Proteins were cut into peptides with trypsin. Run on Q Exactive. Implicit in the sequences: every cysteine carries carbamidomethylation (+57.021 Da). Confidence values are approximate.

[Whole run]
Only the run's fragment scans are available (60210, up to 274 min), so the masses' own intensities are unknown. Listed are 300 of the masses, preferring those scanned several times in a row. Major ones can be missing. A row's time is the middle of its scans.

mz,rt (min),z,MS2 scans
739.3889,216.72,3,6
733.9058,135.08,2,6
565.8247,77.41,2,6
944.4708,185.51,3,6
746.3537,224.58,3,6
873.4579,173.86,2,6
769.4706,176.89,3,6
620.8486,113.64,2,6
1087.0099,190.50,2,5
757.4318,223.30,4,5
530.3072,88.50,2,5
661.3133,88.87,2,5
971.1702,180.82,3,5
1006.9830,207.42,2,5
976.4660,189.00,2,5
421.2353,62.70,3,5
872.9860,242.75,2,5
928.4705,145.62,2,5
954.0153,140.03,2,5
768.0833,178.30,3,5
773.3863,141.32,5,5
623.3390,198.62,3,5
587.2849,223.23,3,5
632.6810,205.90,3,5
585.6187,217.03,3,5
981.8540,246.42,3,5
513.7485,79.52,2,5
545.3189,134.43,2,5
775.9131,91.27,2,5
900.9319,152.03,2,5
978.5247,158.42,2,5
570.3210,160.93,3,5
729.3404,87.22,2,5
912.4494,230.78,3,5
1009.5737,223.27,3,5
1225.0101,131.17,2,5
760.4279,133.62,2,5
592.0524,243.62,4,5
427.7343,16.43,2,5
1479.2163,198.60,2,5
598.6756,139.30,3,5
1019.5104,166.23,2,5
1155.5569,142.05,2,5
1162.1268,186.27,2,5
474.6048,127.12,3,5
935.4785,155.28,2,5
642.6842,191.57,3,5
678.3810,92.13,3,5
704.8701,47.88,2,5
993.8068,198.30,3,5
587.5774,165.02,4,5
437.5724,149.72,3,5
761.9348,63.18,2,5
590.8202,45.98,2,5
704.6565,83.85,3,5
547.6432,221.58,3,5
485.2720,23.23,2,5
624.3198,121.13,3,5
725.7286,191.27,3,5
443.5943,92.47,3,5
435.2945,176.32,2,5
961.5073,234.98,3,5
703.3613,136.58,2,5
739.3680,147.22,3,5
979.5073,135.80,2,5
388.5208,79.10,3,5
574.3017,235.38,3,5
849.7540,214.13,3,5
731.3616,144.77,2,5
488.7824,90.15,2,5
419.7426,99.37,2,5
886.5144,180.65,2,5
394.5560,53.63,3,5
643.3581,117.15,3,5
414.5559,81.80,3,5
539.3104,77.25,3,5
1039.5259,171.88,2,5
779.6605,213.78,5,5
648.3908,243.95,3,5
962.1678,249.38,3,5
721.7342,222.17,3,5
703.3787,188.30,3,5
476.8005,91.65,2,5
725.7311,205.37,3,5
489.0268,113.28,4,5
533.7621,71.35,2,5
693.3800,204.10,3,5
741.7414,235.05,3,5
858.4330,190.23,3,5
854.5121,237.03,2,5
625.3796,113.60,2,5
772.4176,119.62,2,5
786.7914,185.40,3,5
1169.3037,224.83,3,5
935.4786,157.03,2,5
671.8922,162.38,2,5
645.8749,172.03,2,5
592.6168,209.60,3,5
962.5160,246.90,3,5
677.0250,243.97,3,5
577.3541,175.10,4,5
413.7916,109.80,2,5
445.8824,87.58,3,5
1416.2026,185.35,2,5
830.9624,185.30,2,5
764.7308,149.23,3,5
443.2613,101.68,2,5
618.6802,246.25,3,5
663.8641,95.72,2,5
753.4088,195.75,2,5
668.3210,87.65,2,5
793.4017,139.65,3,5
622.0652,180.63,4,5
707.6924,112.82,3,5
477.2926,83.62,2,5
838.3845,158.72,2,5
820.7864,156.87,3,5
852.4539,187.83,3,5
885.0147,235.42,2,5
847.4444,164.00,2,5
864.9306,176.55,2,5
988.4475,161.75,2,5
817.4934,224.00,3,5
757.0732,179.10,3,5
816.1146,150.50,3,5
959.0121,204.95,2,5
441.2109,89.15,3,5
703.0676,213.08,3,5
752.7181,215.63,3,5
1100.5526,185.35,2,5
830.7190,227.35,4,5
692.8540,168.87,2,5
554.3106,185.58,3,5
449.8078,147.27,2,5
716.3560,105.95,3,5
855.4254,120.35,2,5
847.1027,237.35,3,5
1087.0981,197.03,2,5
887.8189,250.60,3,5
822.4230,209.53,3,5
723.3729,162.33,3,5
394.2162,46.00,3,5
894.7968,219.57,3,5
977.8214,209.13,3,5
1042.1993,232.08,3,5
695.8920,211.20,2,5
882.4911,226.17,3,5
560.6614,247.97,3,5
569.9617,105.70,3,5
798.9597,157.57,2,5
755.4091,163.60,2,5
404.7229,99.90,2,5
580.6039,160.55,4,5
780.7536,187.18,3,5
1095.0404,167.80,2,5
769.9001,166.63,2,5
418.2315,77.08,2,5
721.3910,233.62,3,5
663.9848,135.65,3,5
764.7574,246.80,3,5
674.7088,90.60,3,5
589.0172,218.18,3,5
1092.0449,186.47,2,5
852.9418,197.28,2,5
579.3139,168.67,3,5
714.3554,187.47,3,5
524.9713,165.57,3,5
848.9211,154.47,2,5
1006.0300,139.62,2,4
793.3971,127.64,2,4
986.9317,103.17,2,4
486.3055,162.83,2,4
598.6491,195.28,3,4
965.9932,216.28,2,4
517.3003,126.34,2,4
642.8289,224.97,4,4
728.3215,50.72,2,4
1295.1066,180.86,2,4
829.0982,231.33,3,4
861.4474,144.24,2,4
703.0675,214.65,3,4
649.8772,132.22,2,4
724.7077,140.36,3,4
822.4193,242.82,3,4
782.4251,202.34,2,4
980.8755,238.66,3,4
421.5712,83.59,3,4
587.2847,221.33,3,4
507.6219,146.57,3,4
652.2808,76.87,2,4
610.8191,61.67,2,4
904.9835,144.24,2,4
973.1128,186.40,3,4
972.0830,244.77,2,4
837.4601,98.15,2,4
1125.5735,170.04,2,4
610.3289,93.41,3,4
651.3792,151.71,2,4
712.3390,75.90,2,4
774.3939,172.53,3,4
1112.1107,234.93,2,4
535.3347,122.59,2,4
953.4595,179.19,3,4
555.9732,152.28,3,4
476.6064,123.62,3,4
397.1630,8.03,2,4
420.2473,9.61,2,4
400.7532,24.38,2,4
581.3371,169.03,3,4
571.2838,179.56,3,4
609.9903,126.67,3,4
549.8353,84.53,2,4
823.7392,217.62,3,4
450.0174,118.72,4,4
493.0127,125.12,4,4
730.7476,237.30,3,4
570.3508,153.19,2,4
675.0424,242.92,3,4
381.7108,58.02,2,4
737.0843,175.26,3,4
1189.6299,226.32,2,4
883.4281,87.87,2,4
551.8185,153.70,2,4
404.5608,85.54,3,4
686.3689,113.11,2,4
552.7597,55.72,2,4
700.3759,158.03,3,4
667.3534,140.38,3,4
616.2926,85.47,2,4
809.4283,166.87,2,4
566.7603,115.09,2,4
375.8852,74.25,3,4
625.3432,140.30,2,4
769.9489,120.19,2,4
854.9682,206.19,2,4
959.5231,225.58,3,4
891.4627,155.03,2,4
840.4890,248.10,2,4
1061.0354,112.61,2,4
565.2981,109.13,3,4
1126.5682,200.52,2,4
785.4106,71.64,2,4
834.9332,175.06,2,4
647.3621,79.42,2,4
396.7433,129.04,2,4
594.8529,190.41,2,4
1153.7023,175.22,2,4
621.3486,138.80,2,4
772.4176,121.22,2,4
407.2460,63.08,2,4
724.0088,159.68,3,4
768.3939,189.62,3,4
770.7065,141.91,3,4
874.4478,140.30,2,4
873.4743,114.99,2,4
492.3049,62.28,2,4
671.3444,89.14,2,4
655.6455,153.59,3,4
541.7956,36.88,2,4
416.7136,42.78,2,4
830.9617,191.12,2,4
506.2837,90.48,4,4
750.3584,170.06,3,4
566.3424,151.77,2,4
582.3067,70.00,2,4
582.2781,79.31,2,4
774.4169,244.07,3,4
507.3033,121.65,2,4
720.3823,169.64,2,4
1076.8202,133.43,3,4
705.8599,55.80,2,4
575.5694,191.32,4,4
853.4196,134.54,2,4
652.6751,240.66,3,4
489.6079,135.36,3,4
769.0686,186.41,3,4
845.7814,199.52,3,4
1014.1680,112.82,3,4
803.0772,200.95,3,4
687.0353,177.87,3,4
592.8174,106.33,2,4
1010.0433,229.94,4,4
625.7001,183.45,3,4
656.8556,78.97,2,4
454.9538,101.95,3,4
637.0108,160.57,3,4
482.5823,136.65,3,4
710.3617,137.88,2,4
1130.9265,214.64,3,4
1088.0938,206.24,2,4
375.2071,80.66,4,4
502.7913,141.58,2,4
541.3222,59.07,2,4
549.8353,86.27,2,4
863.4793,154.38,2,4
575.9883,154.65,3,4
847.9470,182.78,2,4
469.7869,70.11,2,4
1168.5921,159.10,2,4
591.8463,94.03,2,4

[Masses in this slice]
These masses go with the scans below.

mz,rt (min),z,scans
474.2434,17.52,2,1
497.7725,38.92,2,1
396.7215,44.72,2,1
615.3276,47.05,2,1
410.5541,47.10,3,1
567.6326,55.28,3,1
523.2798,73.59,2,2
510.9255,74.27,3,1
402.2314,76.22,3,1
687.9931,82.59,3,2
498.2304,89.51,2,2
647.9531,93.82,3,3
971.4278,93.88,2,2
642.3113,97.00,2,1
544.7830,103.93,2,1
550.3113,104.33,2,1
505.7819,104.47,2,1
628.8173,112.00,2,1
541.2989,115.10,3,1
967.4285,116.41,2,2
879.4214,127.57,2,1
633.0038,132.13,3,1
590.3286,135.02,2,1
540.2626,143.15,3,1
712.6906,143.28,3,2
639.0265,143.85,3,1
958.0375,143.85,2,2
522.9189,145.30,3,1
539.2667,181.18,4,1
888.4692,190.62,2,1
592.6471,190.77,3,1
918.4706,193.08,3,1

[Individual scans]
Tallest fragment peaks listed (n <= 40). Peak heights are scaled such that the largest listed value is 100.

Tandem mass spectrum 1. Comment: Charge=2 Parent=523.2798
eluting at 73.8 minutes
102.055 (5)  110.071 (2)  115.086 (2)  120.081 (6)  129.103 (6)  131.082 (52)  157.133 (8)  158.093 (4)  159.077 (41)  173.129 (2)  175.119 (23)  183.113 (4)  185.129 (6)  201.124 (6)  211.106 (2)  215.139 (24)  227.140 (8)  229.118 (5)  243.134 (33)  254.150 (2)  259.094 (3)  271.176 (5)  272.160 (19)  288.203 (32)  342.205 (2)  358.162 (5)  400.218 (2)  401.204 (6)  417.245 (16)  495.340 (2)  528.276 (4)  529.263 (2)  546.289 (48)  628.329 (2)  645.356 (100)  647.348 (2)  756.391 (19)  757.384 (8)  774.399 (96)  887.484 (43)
Sequence: SALEVEEIR (confident, 99%)
Annotated peaks: 102.055 is E immonium; 131.082 is a2; 157.133 is int AL-28; 158.093 is y1-17; 159.077 is b2; 175.119 is y1; 185.129 is int AL; 201.124 is int EV-28; 211.106 is int EV-18; 215.139 is int LE-28; 229.118 is int EV; 243.134 is int LE; 254.150 is b3-18; 259.094 is int EE; 271.176 is y2-17; 272.160 is b3; 288.203 is y2; 342.205 is int LEV; 358.162 is int EVE; 400.218 is y3-17; 401.204 is b4; 417.245 is y3; 528.276 is y4-18; 529.263 is y4-17; 546.289 is y4; 628.329 is y5-17; 645.356 is y5; 756.391 is y6-18; 774.399 is y6; 887.484 is y7

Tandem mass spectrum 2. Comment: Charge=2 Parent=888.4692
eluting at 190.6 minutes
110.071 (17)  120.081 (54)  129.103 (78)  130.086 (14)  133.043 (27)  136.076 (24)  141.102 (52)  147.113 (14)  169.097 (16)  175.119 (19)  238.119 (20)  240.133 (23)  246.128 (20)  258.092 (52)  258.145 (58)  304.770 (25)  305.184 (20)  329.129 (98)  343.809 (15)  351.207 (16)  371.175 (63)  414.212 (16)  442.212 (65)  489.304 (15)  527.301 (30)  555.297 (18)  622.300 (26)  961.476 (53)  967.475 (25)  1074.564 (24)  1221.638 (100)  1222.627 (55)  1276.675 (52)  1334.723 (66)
Sequence: APCIIFIDEIDAIGTK (confident, 99%)
Annotated peaks: 120.081 is F immonium; 129.103 is y1-18; 130.086 is y1-17; 133.043 is C(cam) immonium; 141.102 is a2; 147.113 is y1; 169.097 is b2; 258.092 is int PC; 305.184 is y3; 329.129 is b3; 371.175 is int PCI; 442.212 is b4; 489.304 is y5; 527.301 is a5; 555.297 is b5; 1074.564 is y10; 1221.638 is y11; 1334.723 is y12

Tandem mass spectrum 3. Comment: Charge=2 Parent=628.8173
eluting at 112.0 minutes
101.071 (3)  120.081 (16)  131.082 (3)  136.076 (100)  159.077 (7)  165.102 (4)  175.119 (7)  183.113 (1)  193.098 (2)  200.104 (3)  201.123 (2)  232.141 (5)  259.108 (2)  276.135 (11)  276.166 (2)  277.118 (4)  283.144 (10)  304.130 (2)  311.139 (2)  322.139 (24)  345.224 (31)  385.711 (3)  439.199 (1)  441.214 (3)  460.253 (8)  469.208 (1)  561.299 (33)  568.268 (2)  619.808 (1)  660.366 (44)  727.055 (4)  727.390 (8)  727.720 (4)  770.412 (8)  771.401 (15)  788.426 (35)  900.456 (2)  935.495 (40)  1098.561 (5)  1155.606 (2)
Sequence: TGYFQVTDLGR (confident, 99%)
Annotated peaks: 101.071 is Q immonium; 120.081 is F immonium; 131.082 is a2; 136.076 is Y immonium; 159.077 is b2; 175.119 is y1; 183.113 is int VT-18; 201.123 is int VT; 232.141 is y2; 276.135 is int FQ; 283.144 is int YF-28; 304.130 is b3-18; 311.139 is int YF; 322.139 is b3; 345.224 is y3; 385.711 is y7-18^2+; 439.199 is int YFQ; 441.214 is a4; 460.253 is y4; 469.208 is b4; 561.299 is y5; 619.808 is prec-18^2+; 660.366 is y6; 770.412 is y7-18; 771.401 is y7-17; 788.426 is y7; 935.495 is y8; 1098.561 is y9

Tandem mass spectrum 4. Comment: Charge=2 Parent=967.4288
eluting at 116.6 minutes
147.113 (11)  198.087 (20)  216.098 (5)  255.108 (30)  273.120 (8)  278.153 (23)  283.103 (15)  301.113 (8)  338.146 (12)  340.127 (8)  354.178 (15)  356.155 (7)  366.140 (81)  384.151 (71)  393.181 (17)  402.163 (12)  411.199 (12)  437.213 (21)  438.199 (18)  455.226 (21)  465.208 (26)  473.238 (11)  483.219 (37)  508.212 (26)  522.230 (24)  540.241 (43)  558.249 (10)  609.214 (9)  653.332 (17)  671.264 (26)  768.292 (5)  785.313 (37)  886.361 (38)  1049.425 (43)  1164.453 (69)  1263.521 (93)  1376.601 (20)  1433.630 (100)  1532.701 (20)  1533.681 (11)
Sequence: EGGGTVGIVDYTNYDDMK (confident, 99%)
Annotated peaks: 147.113 is y1; 216.098 is a3; 273.120 is a4; 278.153 is y2; 283.103 is b4-18; 301.113 is b4; 384.151 is b5-18; 393.181 is y3; 402.163 is b5; 483.219 is b6-18; 508.212 is y4; 540.241 is b7-18; 558.249 is b7; 653.332 is b8-18; 671.264 is y5; 768.292 is y6-17; 785.313 is y6; 886.361 is y7; 1049.425 is y8; 1164.453 is y9; 1263.521 is y10; 1376.601 is y11; 1433.630 is y12; 1532.701 is y13

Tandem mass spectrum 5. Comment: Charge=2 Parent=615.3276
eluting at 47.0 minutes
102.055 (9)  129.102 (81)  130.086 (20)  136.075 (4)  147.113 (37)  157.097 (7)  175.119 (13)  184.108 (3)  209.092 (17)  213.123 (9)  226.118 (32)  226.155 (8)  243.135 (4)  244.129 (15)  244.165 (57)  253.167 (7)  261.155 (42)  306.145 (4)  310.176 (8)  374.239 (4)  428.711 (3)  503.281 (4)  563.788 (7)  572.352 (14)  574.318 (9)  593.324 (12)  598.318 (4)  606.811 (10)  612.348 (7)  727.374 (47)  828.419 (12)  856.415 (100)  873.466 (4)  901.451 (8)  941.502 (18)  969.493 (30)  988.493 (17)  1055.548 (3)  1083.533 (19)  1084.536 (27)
Sequence: LRDLNDEINK (confident, 99%)
Annotated peaks: 102.055 is E immonium; 129.102 is y1-18; 130.086 is y1-17; 147.113 is y1; 243.135 is int EI; 244.129 is y2-17; 253.167 is b2-17; 261.155 is y2; 374.239 is y3; 428.711 is b7^2+; 503.281 is y4; 606.811 is prec-17^2+; 612.348 is b5; 727.374 is b6; 828.419 is a7; 856.415 is b7; 941.502 is a8; 969.493 is b8; 1055.548 is a9; 1083.533 is b9

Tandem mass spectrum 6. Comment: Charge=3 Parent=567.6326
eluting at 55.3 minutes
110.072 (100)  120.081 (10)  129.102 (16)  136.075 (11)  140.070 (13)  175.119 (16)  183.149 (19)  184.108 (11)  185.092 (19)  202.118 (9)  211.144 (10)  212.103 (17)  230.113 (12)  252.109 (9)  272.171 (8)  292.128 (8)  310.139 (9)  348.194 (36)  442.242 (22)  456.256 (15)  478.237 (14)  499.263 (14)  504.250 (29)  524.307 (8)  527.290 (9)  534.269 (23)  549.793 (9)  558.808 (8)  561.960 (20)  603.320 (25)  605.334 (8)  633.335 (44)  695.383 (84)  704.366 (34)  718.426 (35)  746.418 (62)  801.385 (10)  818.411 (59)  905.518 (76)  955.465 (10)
Sequence: RFTEVIHNTVSQGGR (confident, 99%)
Annotated peaks: 110.072 is H immonium; 120.081 is F immonium; 175.119 is y1; 252.109 is int HN; 442.242 is b7^2+; 478.237 is y9^2+; 499.263 is b8^2+; 504.250 is y5; 534.269 is b4; 549.793 is b9^2+; 561.960 is prec-17^3+; 603.320 is y6; 633.335 is b5; 704.366 is y7; 718.426 is a6; 746.418 is b6; 801.385 is y8-17; 818.411 is y8; 955.465 is y9

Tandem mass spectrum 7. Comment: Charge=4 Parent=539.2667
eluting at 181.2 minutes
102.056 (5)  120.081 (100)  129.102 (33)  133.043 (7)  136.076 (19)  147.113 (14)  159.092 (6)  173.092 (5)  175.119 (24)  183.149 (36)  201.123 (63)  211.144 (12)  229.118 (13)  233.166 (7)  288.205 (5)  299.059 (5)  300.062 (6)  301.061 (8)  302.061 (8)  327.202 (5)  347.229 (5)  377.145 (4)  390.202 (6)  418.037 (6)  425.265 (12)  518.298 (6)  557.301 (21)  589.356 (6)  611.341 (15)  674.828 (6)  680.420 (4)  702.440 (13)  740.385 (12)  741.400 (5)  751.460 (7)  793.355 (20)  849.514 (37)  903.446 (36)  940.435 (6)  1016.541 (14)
Sequence: KFELCDFTPIYEWHLR (confident, 99%)
Annotated peaks: 102.056 is E immonium; 120.081 is F immonium; 133.043 is C(cam) immonium; 136.076 is Y immonium; 159.092 is W immonium; 175.119 is y1; 183.149 is int PI-28; 211.144 is int PI; 288.205 is y2; 390.202 is int FEL; 425.265 is y3; 518.298 is b4; 557.301 is y8^2+; 611.341 is y4; 740.385 is y5; 793.355 is b6; 903.446 is y6; 940.435 is b7; 1016.541 is y7

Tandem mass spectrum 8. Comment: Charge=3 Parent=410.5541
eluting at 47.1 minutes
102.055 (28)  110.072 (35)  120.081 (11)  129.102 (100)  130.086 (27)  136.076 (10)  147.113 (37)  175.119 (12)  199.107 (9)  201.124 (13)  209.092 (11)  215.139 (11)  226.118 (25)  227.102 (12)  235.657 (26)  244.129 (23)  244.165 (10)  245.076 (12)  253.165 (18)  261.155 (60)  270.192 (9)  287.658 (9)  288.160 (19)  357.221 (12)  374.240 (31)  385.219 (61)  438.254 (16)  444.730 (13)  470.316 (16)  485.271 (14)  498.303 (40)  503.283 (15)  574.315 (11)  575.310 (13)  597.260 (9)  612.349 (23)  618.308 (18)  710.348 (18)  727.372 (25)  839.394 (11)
The same neutral mass as scan 5, in a different charge state and at about the same time. The peaks in common include scan 5's b5, b6, y1, y2, y3 and y4.
Sequence: LRDLNDEINK (confident, 99%)
Annotated peaks: 102.055 is E immonium; 129.102 is y1-18; 130.086 is y1-17; 147.113 is y1; 244.129 is y2-17; 245.076 is int DE; 253.165 is b2-17; 261.155 is y2; 270.192 is b2; 357.221 is a3; 374.240 is y3; 385.219 is b3; 485.271 is y4-18; 498.303 is b4; 503.283 is y4; 612.349 is b5; 618.308 is y5; 710.348 is b6-17; 727.372 is b6; 839.394 is b7-17

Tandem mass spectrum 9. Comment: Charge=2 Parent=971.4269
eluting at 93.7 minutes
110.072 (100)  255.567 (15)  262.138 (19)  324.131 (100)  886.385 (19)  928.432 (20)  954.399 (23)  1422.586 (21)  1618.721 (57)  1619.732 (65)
Sequence: EGHPVCYNVYGEFQDK (fairly confident, 90%)
Annotated peaks: 110.072 is H immonium; 262.138 is y2; 324.131 is b3; 886.385 is y7; 1422.586 is y11; 1618.721 is y13; 1619.732 is y13 13C

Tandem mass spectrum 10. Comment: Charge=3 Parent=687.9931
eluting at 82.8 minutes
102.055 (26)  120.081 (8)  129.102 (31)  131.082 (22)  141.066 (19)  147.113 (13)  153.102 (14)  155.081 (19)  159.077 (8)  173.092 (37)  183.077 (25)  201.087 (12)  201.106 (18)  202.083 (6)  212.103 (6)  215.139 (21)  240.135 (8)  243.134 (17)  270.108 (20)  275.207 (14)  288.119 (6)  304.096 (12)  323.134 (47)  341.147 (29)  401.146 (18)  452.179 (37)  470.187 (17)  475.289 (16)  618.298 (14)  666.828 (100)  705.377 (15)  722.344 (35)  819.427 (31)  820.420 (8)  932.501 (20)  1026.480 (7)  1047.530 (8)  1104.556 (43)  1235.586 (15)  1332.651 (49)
Sequence: EAGTEIEPMGDLNTEAEKK (confident, 99%)
Annotated peaks: 102.055 is a1; 129.102 is y1-18; 131.082 is int GT-28; 141.066 is int GT-18; 147.113 is y1; 159.077 is int GT; 173.092 is a2; 183.077 is b2-18; 201.087 is b2; 215.139 is int EI-28; 243.134 is int EI; 270.108 is int GTE-18; 275.207 is y2; 288.119 is int GTE; 304.096 is int MGD; 341.147 is b4-18; 401.146 is int PMGD; 470.187 is b5-18; 475.289 is y4; 618.298 is y11^2+; 666.828 is y12^2+; 705.377 is y6; 722.344 is y13-18^2+; 819.427 is y7; 932.501 is y8; 1047.530 is y9; 1104.556 is y10; 1235.586 is y11; 1332.651 is y12

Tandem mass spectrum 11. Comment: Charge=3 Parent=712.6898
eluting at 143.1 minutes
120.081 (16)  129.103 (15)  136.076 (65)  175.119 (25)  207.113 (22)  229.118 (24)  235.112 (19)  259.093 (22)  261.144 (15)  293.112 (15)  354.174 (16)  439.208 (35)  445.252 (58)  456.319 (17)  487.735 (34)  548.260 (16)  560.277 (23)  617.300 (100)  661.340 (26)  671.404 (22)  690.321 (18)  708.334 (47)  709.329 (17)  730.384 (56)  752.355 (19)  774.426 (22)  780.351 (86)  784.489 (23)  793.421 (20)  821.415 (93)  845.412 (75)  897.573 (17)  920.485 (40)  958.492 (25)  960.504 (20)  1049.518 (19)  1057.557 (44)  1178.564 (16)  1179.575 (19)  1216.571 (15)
Sequence: unidentified

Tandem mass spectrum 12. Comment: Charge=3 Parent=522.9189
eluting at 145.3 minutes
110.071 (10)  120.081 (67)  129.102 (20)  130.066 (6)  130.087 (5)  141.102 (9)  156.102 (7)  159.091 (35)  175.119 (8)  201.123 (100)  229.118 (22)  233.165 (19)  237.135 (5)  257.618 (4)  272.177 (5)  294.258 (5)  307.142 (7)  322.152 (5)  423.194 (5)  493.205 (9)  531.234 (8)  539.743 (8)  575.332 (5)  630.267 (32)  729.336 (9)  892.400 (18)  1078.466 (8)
Sequence: no confident match

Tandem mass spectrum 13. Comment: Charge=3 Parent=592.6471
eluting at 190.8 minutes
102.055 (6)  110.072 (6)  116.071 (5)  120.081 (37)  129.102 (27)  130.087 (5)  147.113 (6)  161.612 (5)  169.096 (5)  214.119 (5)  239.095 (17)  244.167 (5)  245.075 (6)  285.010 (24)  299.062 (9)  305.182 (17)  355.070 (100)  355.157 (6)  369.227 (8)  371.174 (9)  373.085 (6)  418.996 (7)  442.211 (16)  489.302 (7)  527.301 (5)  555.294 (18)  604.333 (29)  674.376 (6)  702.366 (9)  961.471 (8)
The same neutral mass as scan 2, in a different charge state and at about the same time. Shared peaks include that scan's b2, b4, b5, y1, y3 and y5.
Sequence: APCIIFIDEIDAIGTK (confident, 99%)
Annotated peaks: 102.055 is E immonium; 116.071 is y2-17^2+; 120.081 is F immonium; 129.102 is y1-18; 130.087 is y1-17; 147.113 is y1; 169.096 is b2; 305.182 is y3; 371.174 is int PCI; 442.211 is b4; 489.302 is y5; 527.301 is a5; 555.294 is b5; 604.333 is y6; 702.366 is b6; 961.471 is y9

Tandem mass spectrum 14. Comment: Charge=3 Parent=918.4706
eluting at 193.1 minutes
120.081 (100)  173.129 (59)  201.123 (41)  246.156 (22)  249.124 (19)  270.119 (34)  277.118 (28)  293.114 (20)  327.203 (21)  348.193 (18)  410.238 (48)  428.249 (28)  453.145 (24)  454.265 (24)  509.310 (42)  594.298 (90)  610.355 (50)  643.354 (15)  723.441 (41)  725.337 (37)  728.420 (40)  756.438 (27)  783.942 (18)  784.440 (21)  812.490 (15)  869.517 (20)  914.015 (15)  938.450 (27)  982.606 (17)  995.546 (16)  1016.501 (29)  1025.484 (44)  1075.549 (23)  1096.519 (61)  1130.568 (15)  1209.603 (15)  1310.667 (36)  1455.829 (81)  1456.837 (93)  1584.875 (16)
Sequence: SLFEQCYELQPTFQLLLQRPDK (fairly confident, 90%)
Annotated peaks: 120.081 is F immonium; 173.129 is a2; 201.123 is b2; 348.193 is b3; 453.145 is int CYE; 643.354 is y5; 728.420 is y12^2+; 756.438 is y6; 783.942 is y13-17^2+; 784.440 is y13-17^2+ 13C; 869.517 is y7; 982.606 is y8; 1130.568 is y18-17^2+; 1455.829 is y12; 1456.837 is y12 13C

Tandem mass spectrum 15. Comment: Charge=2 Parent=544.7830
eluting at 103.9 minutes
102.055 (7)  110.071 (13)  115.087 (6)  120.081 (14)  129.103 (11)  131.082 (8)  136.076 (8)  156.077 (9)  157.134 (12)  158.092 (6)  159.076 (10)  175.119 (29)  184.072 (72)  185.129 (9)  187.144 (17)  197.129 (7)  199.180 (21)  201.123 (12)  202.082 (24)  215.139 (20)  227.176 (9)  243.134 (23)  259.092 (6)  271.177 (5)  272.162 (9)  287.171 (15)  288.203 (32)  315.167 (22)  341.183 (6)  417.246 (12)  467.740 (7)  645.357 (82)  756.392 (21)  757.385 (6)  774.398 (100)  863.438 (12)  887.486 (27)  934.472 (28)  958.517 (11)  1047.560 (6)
Against scan 1, the neutral mass is about 43.01 Da heavier. Recurring here: that scan's y1, y2, y3, y5, y6 and y7. Moved by the same mass: scan 1's b2 to 202.082, b3 to 315.167.
Sequence: (+43.01)-SALEVEEIR (fairly confident, 90%)
Annotated peaks: 102.055 is E immonium; 157.134 is int AL-28; 158.092 is y1-17; 175.119 is y1; 184.072 is b2-18; 185.129 is int AL; 202.082 is b2; 215.139 is int LE-28; 243.134 is int LE; 259.092 is int EE; 271.177 is y2-17; 287.171 is a3; 288.203 is y2; 315.167 is b3; 417.246 is y3; 645.357 is y5; 756.392 is y6-18; 774.398 is y6; 887.486 is y7; 958.517 is y8

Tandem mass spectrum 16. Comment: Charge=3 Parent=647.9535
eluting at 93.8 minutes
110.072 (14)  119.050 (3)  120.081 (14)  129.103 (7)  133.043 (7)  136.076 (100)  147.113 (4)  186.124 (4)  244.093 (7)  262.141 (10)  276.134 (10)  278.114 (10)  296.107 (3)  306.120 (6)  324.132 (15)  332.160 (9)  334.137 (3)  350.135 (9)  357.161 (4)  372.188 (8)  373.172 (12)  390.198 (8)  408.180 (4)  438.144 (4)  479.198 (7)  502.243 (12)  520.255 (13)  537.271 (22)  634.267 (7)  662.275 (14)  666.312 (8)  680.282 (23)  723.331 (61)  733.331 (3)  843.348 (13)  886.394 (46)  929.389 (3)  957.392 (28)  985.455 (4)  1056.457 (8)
Same neutral mass as scan 9, at another charge and at about the same time. Shared peaks include scan 9's b3, y2 and y7.
Sequence: EGHPVCYNVYGEFQDK (confident, 99%)
Annotated peaks: 110.072 is H immonium; 120.081 is F immonium; 129.103 is y1-18; 133.043 is C(cam) immonium; 136.076 is Y immonium; 147.113 is y1; 244.093 is int QD; 262.141 is y2; 276.134 is int FQ; 278.114 is int YN; 306.120 is b3-18; 324.132 is b3; 350.135 is int YGE; 357.161 is int PVC; 372.188 is y3-18; 373.172 is y3-17; 390.198 is y3; 438.144 is int CYN; 479.198 is b8^2+; 502.243 is b5-18; 520.255 is b5; 537.271 is y4; 634.267 is int PVCYN; 662.275 is b6-18; 666.312 is y5; 680.282 is b6; 723.331 is y6; 733.331 is int PVCYNV; 843.348 is b7; 886.394 is y7; 929.389 is a8; 957.392 is b8; 985.455 is y8; 1056.457 is b9

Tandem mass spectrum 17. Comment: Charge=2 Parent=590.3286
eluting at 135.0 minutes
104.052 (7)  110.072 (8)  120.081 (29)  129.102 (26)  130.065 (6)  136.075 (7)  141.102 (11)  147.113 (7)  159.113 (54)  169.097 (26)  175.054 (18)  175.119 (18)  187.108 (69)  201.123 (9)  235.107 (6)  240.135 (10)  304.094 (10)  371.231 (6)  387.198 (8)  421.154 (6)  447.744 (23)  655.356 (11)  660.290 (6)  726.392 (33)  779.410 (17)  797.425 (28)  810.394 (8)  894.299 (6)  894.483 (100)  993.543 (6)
Sequence: SVVPAAFVSFR (confident, 99%)
Annotated peaks: 120.081 is F immonium; 159.113 is a2; 169.097 is b2-18; 175.119 is y1; 187.108 is b2; 235.107 is int SF; 240.135 is int PAA; 447.744 is y8^2+; 655.356 is y5; 726.392 is y6; 797.425 is y7; 894.483 is y8; 993.543 is y9

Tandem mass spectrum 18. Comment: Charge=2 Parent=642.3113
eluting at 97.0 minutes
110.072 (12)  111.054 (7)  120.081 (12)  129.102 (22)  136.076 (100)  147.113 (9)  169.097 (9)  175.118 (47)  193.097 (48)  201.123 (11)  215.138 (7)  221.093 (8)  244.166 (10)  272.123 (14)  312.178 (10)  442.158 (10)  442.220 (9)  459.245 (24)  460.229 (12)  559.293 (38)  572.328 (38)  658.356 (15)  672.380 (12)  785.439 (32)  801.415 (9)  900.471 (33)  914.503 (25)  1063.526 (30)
Sequence: GYYDNVIFHR (leaning, 70%); GYYDNVLFHR (doubtful, 25%)
Annotated peaks, taking the likeliest candidate: 110.072 is H immonium; 120.081 is F immonium; 136.076 is Y immonium; 175.118 is y1; 193.097 is a2; 221.093 is b2; 312.178 is y2; 442.158 is int YYD; 442.220 is y3-17; 459.245 is y3; 572.328 is y4; 785.439 is y6; 900.471 is y7; 1063.526 is y8

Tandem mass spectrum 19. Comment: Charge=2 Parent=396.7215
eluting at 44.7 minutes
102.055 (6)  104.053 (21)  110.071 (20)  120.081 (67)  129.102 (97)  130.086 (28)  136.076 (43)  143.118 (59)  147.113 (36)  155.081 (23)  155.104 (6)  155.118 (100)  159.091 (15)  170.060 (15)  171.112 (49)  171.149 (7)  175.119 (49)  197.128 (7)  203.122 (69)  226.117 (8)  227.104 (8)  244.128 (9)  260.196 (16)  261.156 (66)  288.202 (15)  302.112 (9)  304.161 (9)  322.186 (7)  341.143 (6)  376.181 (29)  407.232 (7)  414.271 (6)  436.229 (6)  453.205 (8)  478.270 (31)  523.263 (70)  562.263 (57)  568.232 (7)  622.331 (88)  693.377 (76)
Sequence: VAVSNFR (confident, 99%)
Annotated peaks: 120.081 is F immonium; 143.118 is a2; 171.112 is b2; 175.119 is y1; 322.186 is y2; 436.229 is y3; 523.263 is y4; 622.331 is y5; 693.377 is y6

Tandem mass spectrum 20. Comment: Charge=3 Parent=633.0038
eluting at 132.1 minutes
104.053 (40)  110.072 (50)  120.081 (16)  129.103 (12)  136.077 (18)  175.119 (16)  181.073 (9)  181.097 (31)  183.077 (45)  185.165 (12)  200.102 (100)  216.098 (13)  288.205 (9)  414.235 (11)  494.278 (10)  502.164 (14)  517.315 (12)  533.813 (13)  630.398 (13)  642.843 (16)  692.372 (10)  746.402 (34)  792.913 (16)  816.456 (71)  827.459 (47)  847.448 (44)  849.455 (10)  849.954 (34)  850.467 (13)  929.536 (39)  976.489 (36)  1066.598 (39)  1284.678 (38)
Sequence: AQLNSVSMHLGEIVATAR (confident, 99%)
Annotated peaks: 104.053 is M immonium; 110.072 is H immonium; 175.119 is y1; 183.077 is b2-17; 200.102 is b2; 414.235 is int LNSV; 517.315 is y5; 533.813 is y10^2+; 630.398 is y6; 642.843 is y12^2+; 692.372 is y13^2+; 792.913 is y15^2+; 816.456 is y8; 849.455 is y16^2+; 929.536 is y9; 1066.598 is y10; 1284.678 is y12

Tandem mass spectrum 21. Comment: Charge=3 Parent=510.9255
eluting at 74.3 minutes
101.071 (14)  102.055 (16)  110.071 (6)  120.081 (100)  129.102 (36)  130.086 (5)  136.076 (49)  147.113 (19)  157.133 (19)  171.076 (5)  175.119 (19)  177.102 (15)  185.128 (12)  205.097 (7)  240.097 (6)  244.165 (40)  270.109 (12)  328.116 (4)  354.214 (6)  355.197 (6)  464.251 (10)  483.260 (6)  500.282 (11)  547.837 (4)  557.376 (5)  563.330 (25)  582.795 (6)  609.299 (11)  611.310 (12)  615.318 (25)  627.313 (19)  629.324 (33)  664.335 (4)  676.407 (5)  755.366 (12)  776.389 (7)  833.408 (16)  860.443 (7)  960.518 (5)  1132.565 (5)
Sequence: KTFSYAGFEQQPK (confident, 99%)
Annotated peaks: 101.071 is Q immonium; 102.055 is E immonium; 120.081 is F immonium; 129.102 is y1-18; 130.086 is y1-17; 136.076 is Y immonium; 147.113 is y1; 177.102 is int GF-28; 205.097 is int GF; 244.165 is y2; 354.214 is y3-18; 355.197 is y3-17; 464.251 is b4; 483.260 is y4-17; 500.282 is y4; 609.299 is b5-18; 611.310 is y5-18; 627.313 is b5; 629.324 is y5; 755.366 is b7; 776.389 is y6; 833.408 is y7

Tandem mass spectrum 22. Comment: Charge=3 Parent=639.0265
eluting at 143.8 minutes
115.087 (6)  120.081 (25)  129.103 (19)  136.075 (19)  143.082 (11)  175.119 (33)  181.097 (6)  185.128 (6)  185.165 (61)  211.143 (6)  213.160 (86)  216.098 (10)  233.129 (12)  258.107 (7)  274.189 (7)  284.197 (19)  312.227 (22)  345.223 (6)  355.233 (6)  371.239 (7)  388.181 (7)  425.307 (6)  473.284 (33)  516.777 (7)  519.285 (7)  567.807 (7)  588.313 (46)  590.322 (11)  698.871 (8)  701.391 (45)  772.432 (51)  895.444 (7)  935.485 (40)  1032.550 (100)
Sequence: VLVLAATNTPYALDQAVR (confident, 99%)
Annotated peaks: 115.087 is int AA-28; 136.075 is Y immonium; 143.082 is int AA; 175.119 is y1; 185.128 is int LA; 185.165 is a2; 213.160 is b2; 216.098 is int TN; 274.189 is y2; 284.197 is int VLA; 312.227 is b3; 345.223 is y3; 355.233 is int VLAA; 388.181 is int ATNT; 425.307 is b4; 473.284 is y4; 516.777 is y9^2+; 588.313 is y5; 701.391 is y6; 772.432 is y7; 935.485 is y8; 1032.550 is y9

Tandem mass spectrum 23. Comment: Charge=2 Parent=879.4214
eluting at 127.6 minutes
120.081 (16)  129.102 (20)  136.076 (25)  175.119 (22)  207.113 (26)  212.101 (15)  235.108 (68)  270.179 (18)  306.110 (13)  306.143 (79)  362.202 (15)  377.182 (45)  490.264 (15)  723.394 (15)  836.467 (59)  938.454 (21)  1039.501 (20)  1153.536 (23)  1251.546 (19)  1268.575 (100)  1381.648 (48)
Sequence: AYAAIDNTSSAEEIFR (confident, 99%)
Annotated peaks: 120.081 is F immonium; 136.076 is Y immonium; 175.119 is y1; 207.113 is a2; 235.108 is b2; 306.143 is b3; 377.182 is b4; 490.264 is b5; 938.454 is y8; 1039.501 is y9; 1153.536 is y10; 1251.546 is y11-17; 1268.575 is y11; 1381.648 is y12

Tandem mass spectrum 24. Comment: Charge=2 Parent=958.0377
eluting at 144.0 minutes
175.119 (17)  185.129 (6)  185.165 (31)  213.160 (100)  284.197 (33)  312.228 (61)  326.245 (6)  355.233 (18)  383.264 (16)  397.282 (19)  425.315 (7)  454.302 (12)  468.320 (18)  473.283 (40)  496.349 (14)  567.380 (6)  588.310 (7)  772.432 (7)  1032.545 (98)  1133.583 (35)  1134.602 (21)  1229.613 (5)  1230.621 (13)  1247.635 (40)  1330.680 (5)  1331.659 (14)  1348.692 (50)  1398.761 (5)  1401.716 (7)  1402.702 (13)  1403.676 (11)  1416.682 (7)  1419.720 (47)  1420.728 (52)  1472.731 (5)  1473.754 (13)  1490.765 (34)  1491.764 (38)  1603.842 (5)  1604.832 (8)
Same neutral mass as scan 22, at another charge and at about the same time. Shared peaks include scan 22's b2, b3, b4, y1, y4, y5, y7 and y9.
Sequence: VLVLAATNTPYALDQAVR (confident, 99%)
Annotated peaks: 175.119 is y1; 185.129 is int LA; 185.165 is a2; 213.160 is b2; 284.197 is int VLA; 312.228 is b3; 326.245 is int LVL; 355.233 is int VLAA; 397.282 is int LVLA; 425.315 is b4; 473.283 is y4; 496.349 is b5; 588.310 is y5; 772.432 is y7; 1032.545 is y9; 1230.621 is y11-17; 1247.635 is y11; 1330.680 is y12-18; 1331.659 is y12-17; 1348.692 is y12; 1401.716 is y13-18; 1402.702 is y13-17; 1419.720 is y13; 1420.728 is y13 13C; 1490.765 is y14; 1491.764 is y14 13C; 1603.842 is y15; 1604.832 is y15 13C

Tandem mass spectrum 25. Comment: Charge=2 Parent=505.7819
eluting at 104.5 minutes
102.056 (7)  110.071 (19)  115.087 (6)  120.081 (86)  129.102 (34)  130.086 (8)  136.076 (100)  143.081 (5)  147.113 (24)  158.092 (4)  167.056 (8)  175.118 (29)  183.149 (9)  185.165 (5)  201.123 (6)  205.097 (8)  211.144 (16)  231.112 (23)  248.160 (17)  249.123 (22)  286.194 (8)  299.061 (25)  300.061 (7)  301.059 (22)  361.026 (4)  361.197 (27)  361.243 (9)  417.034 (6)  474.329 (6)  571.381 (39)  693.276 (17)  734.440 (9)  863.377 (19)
Sequence: EFYPLITK (confident, 99%)
Annotated peaks: 102.056 is a1; 120.081 is F immonium; 129.102 is y1-18; 130.086 is y1-17; 136.076 is Y immonium; 147.113 is y1; 183.149 is int PL-28; 211.144 is int PL; 248.160 is y2; 249.123 is a2; 286.194 is y5^2+; 361.243 is y3; 474.329 is y4; 571.381 is y5; 734.440 is y6

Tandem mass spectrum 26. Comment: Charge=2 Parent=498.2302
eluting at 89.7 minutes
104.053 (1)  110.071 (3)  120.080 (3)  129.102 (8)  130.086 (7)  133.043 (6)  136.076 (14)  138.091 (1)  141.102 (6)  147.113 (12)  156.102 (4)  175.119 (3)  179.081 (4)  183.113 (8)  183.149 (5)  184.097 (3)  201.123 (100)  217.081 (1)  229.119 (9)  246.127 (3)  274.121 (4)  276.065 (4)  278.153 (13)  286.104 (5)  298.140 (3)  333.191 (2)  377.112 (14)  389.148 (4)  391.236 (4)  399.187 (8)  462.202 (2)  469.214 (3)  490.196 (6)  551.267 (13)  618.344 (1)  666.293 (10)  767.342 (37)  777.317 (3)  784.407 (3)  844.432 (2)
Sequence: DLTDCLMK (confident, 99%)
Annotated peaks: 104.053 is M immonium; 129.102 is y1-18; 130.086 is y1-17; 133.043 is C(cam) immonium; 147.113 is y1; 201.123 is a2; 217.081 is int TD; 229.119 is b2; 246.127 is int CL-28; 274.121 is int CL; 276.065 is int DC; 278.153 is y2; 377.112 is int TDC; 389.148 is int DCL; 391.236 is y3; 490.196 is int LTDC; 551.267 is y4; 666.293 is y5; 767.342 is y6

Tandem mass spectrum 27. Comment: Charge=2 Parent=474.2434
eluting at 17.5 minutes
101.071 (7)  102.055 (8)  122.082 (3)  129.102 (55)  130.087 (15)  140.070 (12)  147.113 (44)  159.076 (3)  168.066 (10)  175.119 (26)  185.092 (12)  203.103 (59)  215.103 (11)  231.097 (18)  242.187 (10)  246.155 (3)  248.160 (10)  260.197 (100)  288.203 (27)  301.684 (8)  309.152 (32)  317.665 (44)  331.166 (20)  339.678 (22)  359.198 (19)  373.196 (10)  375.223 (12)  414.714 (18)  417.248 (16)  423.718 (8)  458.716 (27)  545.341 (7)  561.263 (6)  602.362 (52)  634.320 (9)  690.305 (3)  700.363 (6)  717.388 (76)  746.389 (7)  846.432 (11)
Sequence: TEDGKELR (confident, 99%)
Annotated peaks: 102.055 is E immonium; 175.119 is y1; 203.103 is a2; 231.097 is b2; 288.203 is y2; 301.684 is y5^2+; 359.198 is y6^2+; 414.714 is y7-18^2+; 417.248 is y3; 423.718 is y7^2+; 545.341 is y4; 602.362 is y5; 700.363 is y6-17; 717.388 is y6; 846.432 is y7

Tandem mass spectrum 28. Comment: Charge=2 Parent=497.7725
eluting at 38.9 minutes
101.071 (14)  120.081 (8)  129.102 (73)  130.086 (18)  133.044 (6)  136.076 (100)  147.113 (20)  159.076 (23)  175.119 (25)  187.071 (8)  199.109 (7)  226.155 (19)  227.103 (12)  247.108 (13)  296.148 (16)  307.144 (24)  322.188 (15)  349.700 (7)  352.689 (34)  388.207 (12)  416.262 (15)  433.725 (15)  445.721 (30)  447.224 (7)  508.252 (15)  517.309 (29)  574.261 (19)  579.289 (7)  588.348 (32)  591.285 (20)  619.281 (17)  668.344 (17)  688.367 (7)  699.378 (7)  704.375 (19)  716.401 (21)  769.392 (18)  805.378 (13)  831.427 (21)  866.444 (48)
Sequence: KPTTFICK (tentative, 50%); KPTTFLCK (tentative, 50%)
Annotated peaks, taking the likeliest candidate: 120.081 is F immonium; 129.102 is y1-18; 130.086 is y1-17; 133.044 is C(cam) immonium; 147.113 is y1; 226.155 is b2; 307.144 is y2; 433.725 is y7^2+; 447.224 is int PTTF; 668.344 is y5; 769.392 is y6; 866.444 is y7

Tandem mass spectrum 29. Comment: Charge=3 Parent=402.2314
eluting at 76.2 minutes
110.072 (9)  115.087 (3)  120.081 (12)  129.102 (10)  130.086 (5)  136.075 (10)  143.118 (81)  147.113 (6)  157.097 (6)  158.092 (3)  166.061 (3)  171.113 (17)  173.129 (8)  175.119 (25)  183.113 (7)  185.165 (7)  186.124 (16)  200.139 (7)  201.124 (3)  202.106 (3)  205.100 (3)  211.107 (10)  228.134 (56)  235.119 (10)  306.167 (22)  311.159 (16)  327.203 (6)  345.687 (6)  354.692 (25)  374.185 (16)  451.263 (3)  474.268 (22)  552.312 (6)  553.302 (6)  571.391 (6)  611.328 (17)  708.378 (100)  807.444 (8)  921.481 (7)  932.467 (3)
Sequence: VVAGAGVHPLER (tentative, 45%); VVAGAVGHPLER (doubtful, 25%)
Annotated peaks, taking the likeliest candidate: 110.072 is H immonium; 158.092 is y1-17; 175.119 is y1; 327.203 is b4; 451.263 is b10^2+; 553.302 is y11^2+; 807.444 is y7

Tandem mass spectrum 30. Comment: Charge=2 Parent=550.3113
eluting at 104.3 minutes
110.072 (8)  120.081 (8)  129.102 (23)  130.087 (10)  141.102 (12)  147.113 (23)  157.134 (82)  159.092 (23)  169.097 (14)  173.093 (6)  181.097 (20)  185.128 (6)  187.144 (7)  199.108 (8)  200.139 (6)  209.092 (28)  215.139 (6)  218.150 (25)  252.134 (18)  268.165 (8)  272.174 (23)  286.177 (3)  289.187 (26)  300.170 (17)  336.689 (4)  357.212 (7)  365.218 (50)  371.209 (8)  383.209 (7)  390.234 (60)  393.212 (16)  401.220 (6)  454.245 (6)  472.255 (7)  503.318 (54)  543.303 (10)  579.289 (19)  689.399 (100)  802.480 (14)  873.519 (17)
Sequence: EPAIWITAAK (confident, 99%)
Annotated peaks: 129.102 is y1-18; 130.087 is y1-17; 141.102 is int PA-28; 147.113 is y1; 157.134 is int AI-28; 159.092 is W immonium; 169.097 is int PA; 173.093 is int TA; 185.128 is int AI; 187.144 is int IT-28; 199.108 is a2; 200.139 is y2-18; 209.092 is b2-18; 215.139 is int IT; 218.150 is y2; 268.165 is int ITA-18; 272.174 is int IW-28; 286.177 is int ITA; 289.187 is y3; 300.170 is int IW; 336.689 is y6-17^2+; 357.212 is int ITAA; 371.209 is int AIW; 383.209 is int WIT-18; 390.234 is y4; 393.212 is b4-18; 401.220 is int WIT; 472.255 is int WITA; 503.318 is y5; 579.289 is b5-18; 689.399 is y6; 802.480 is y7; 873.519 is y8

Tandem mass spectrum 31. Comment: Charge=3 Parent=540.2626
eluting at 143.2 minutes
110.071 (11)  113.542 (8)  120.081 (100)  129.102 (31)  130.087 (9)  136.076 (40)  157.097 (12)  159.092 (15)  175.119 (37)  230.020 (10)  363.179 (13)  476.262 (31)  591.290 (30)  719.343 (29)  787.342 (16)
Sequence: KSYCTFLQDLGMR (confident, 99%)
Annotated peaks: 120.081 is F immonium; 136.076 is Y immonium; 175.119 is y1; 363.179 is y3; 476.262 is y4; 591.290 is y5; 719.343 is y6; 787.342 is b6

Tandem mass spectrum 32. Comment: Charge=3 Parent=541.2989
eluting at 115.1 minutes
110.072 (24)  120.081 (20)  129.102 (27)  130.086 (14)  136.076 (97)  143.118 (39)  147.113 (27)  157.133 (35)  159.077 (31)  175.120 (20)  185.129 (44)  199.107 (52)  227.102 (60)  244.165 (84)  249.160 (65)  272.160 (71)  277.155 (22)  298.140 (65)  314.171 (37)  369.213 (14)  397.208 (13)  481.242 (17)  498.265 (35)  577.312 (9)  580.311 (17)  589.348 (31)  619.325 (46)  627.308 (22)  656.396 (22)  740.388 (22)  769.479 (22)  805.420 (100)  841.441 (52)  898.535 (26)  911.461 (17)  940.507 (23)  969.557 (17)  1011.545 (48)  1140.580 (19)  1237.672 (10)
Sequence: no peptide assigned

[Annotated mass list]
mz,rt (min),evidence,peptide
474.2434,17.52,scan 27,TEDGKELR
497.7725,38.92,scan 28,KPTTFICK (I or L uncertain)
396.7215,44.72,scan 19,VAVSNFR
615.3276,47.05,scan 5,LRDLNDEINK
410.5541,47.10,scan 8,LRDLNDEINK
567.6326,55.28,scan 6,RFTEVIHNTVSQGGR
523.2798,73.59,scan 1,SALEVEEIR
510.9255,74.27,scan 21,KTFSYAGFEQQPK
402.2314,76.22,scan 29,VVAGAGVHPLER (only a guess)
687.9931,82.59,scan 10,EAGTEIEPMGDLNTEAEKK
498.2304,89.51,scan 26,DLTDCLMK
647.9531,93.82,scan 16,EGHPVCYNVYGEFQDK
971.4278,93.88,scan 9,EGHPVCYNVYGEFQDK
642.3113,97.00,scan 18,GYYDNVIFHR (I or L uncertain)
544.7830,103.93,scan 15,(+43.01)-SALEVEEIR
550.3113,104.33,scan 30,EPAIWITAAK
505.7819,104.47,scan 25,EFYPLITK
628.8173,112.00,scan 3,TGYFQVTDLGR
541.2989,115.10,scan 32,no label
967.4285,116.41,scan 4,EGGGTVGIVDYTNYDDMK
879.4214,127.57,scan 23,AYAAIDNTSSAEEIFR
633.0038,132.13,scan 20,AQLNSVSMHLGEIVATAR
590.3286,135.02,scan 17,SVVPAAFVSFR
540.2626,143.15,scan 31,KSYCTFLQDLGMR
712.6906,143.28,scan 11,no label
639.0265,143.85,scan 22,VLVLAATNTPYALDQAVR
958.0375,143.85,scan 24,VLVLAATNTPYALDQAVR
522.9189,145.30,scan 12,no label
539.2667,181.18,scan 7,KFELCDFTPIYEWHLR
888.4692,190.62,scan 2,APCIIFIDEIDAIGTK
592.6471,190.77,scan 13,APCIIFIDEIDAIGTK
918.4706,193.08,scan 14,SLFEQCYELQPTFQLLLQRPDK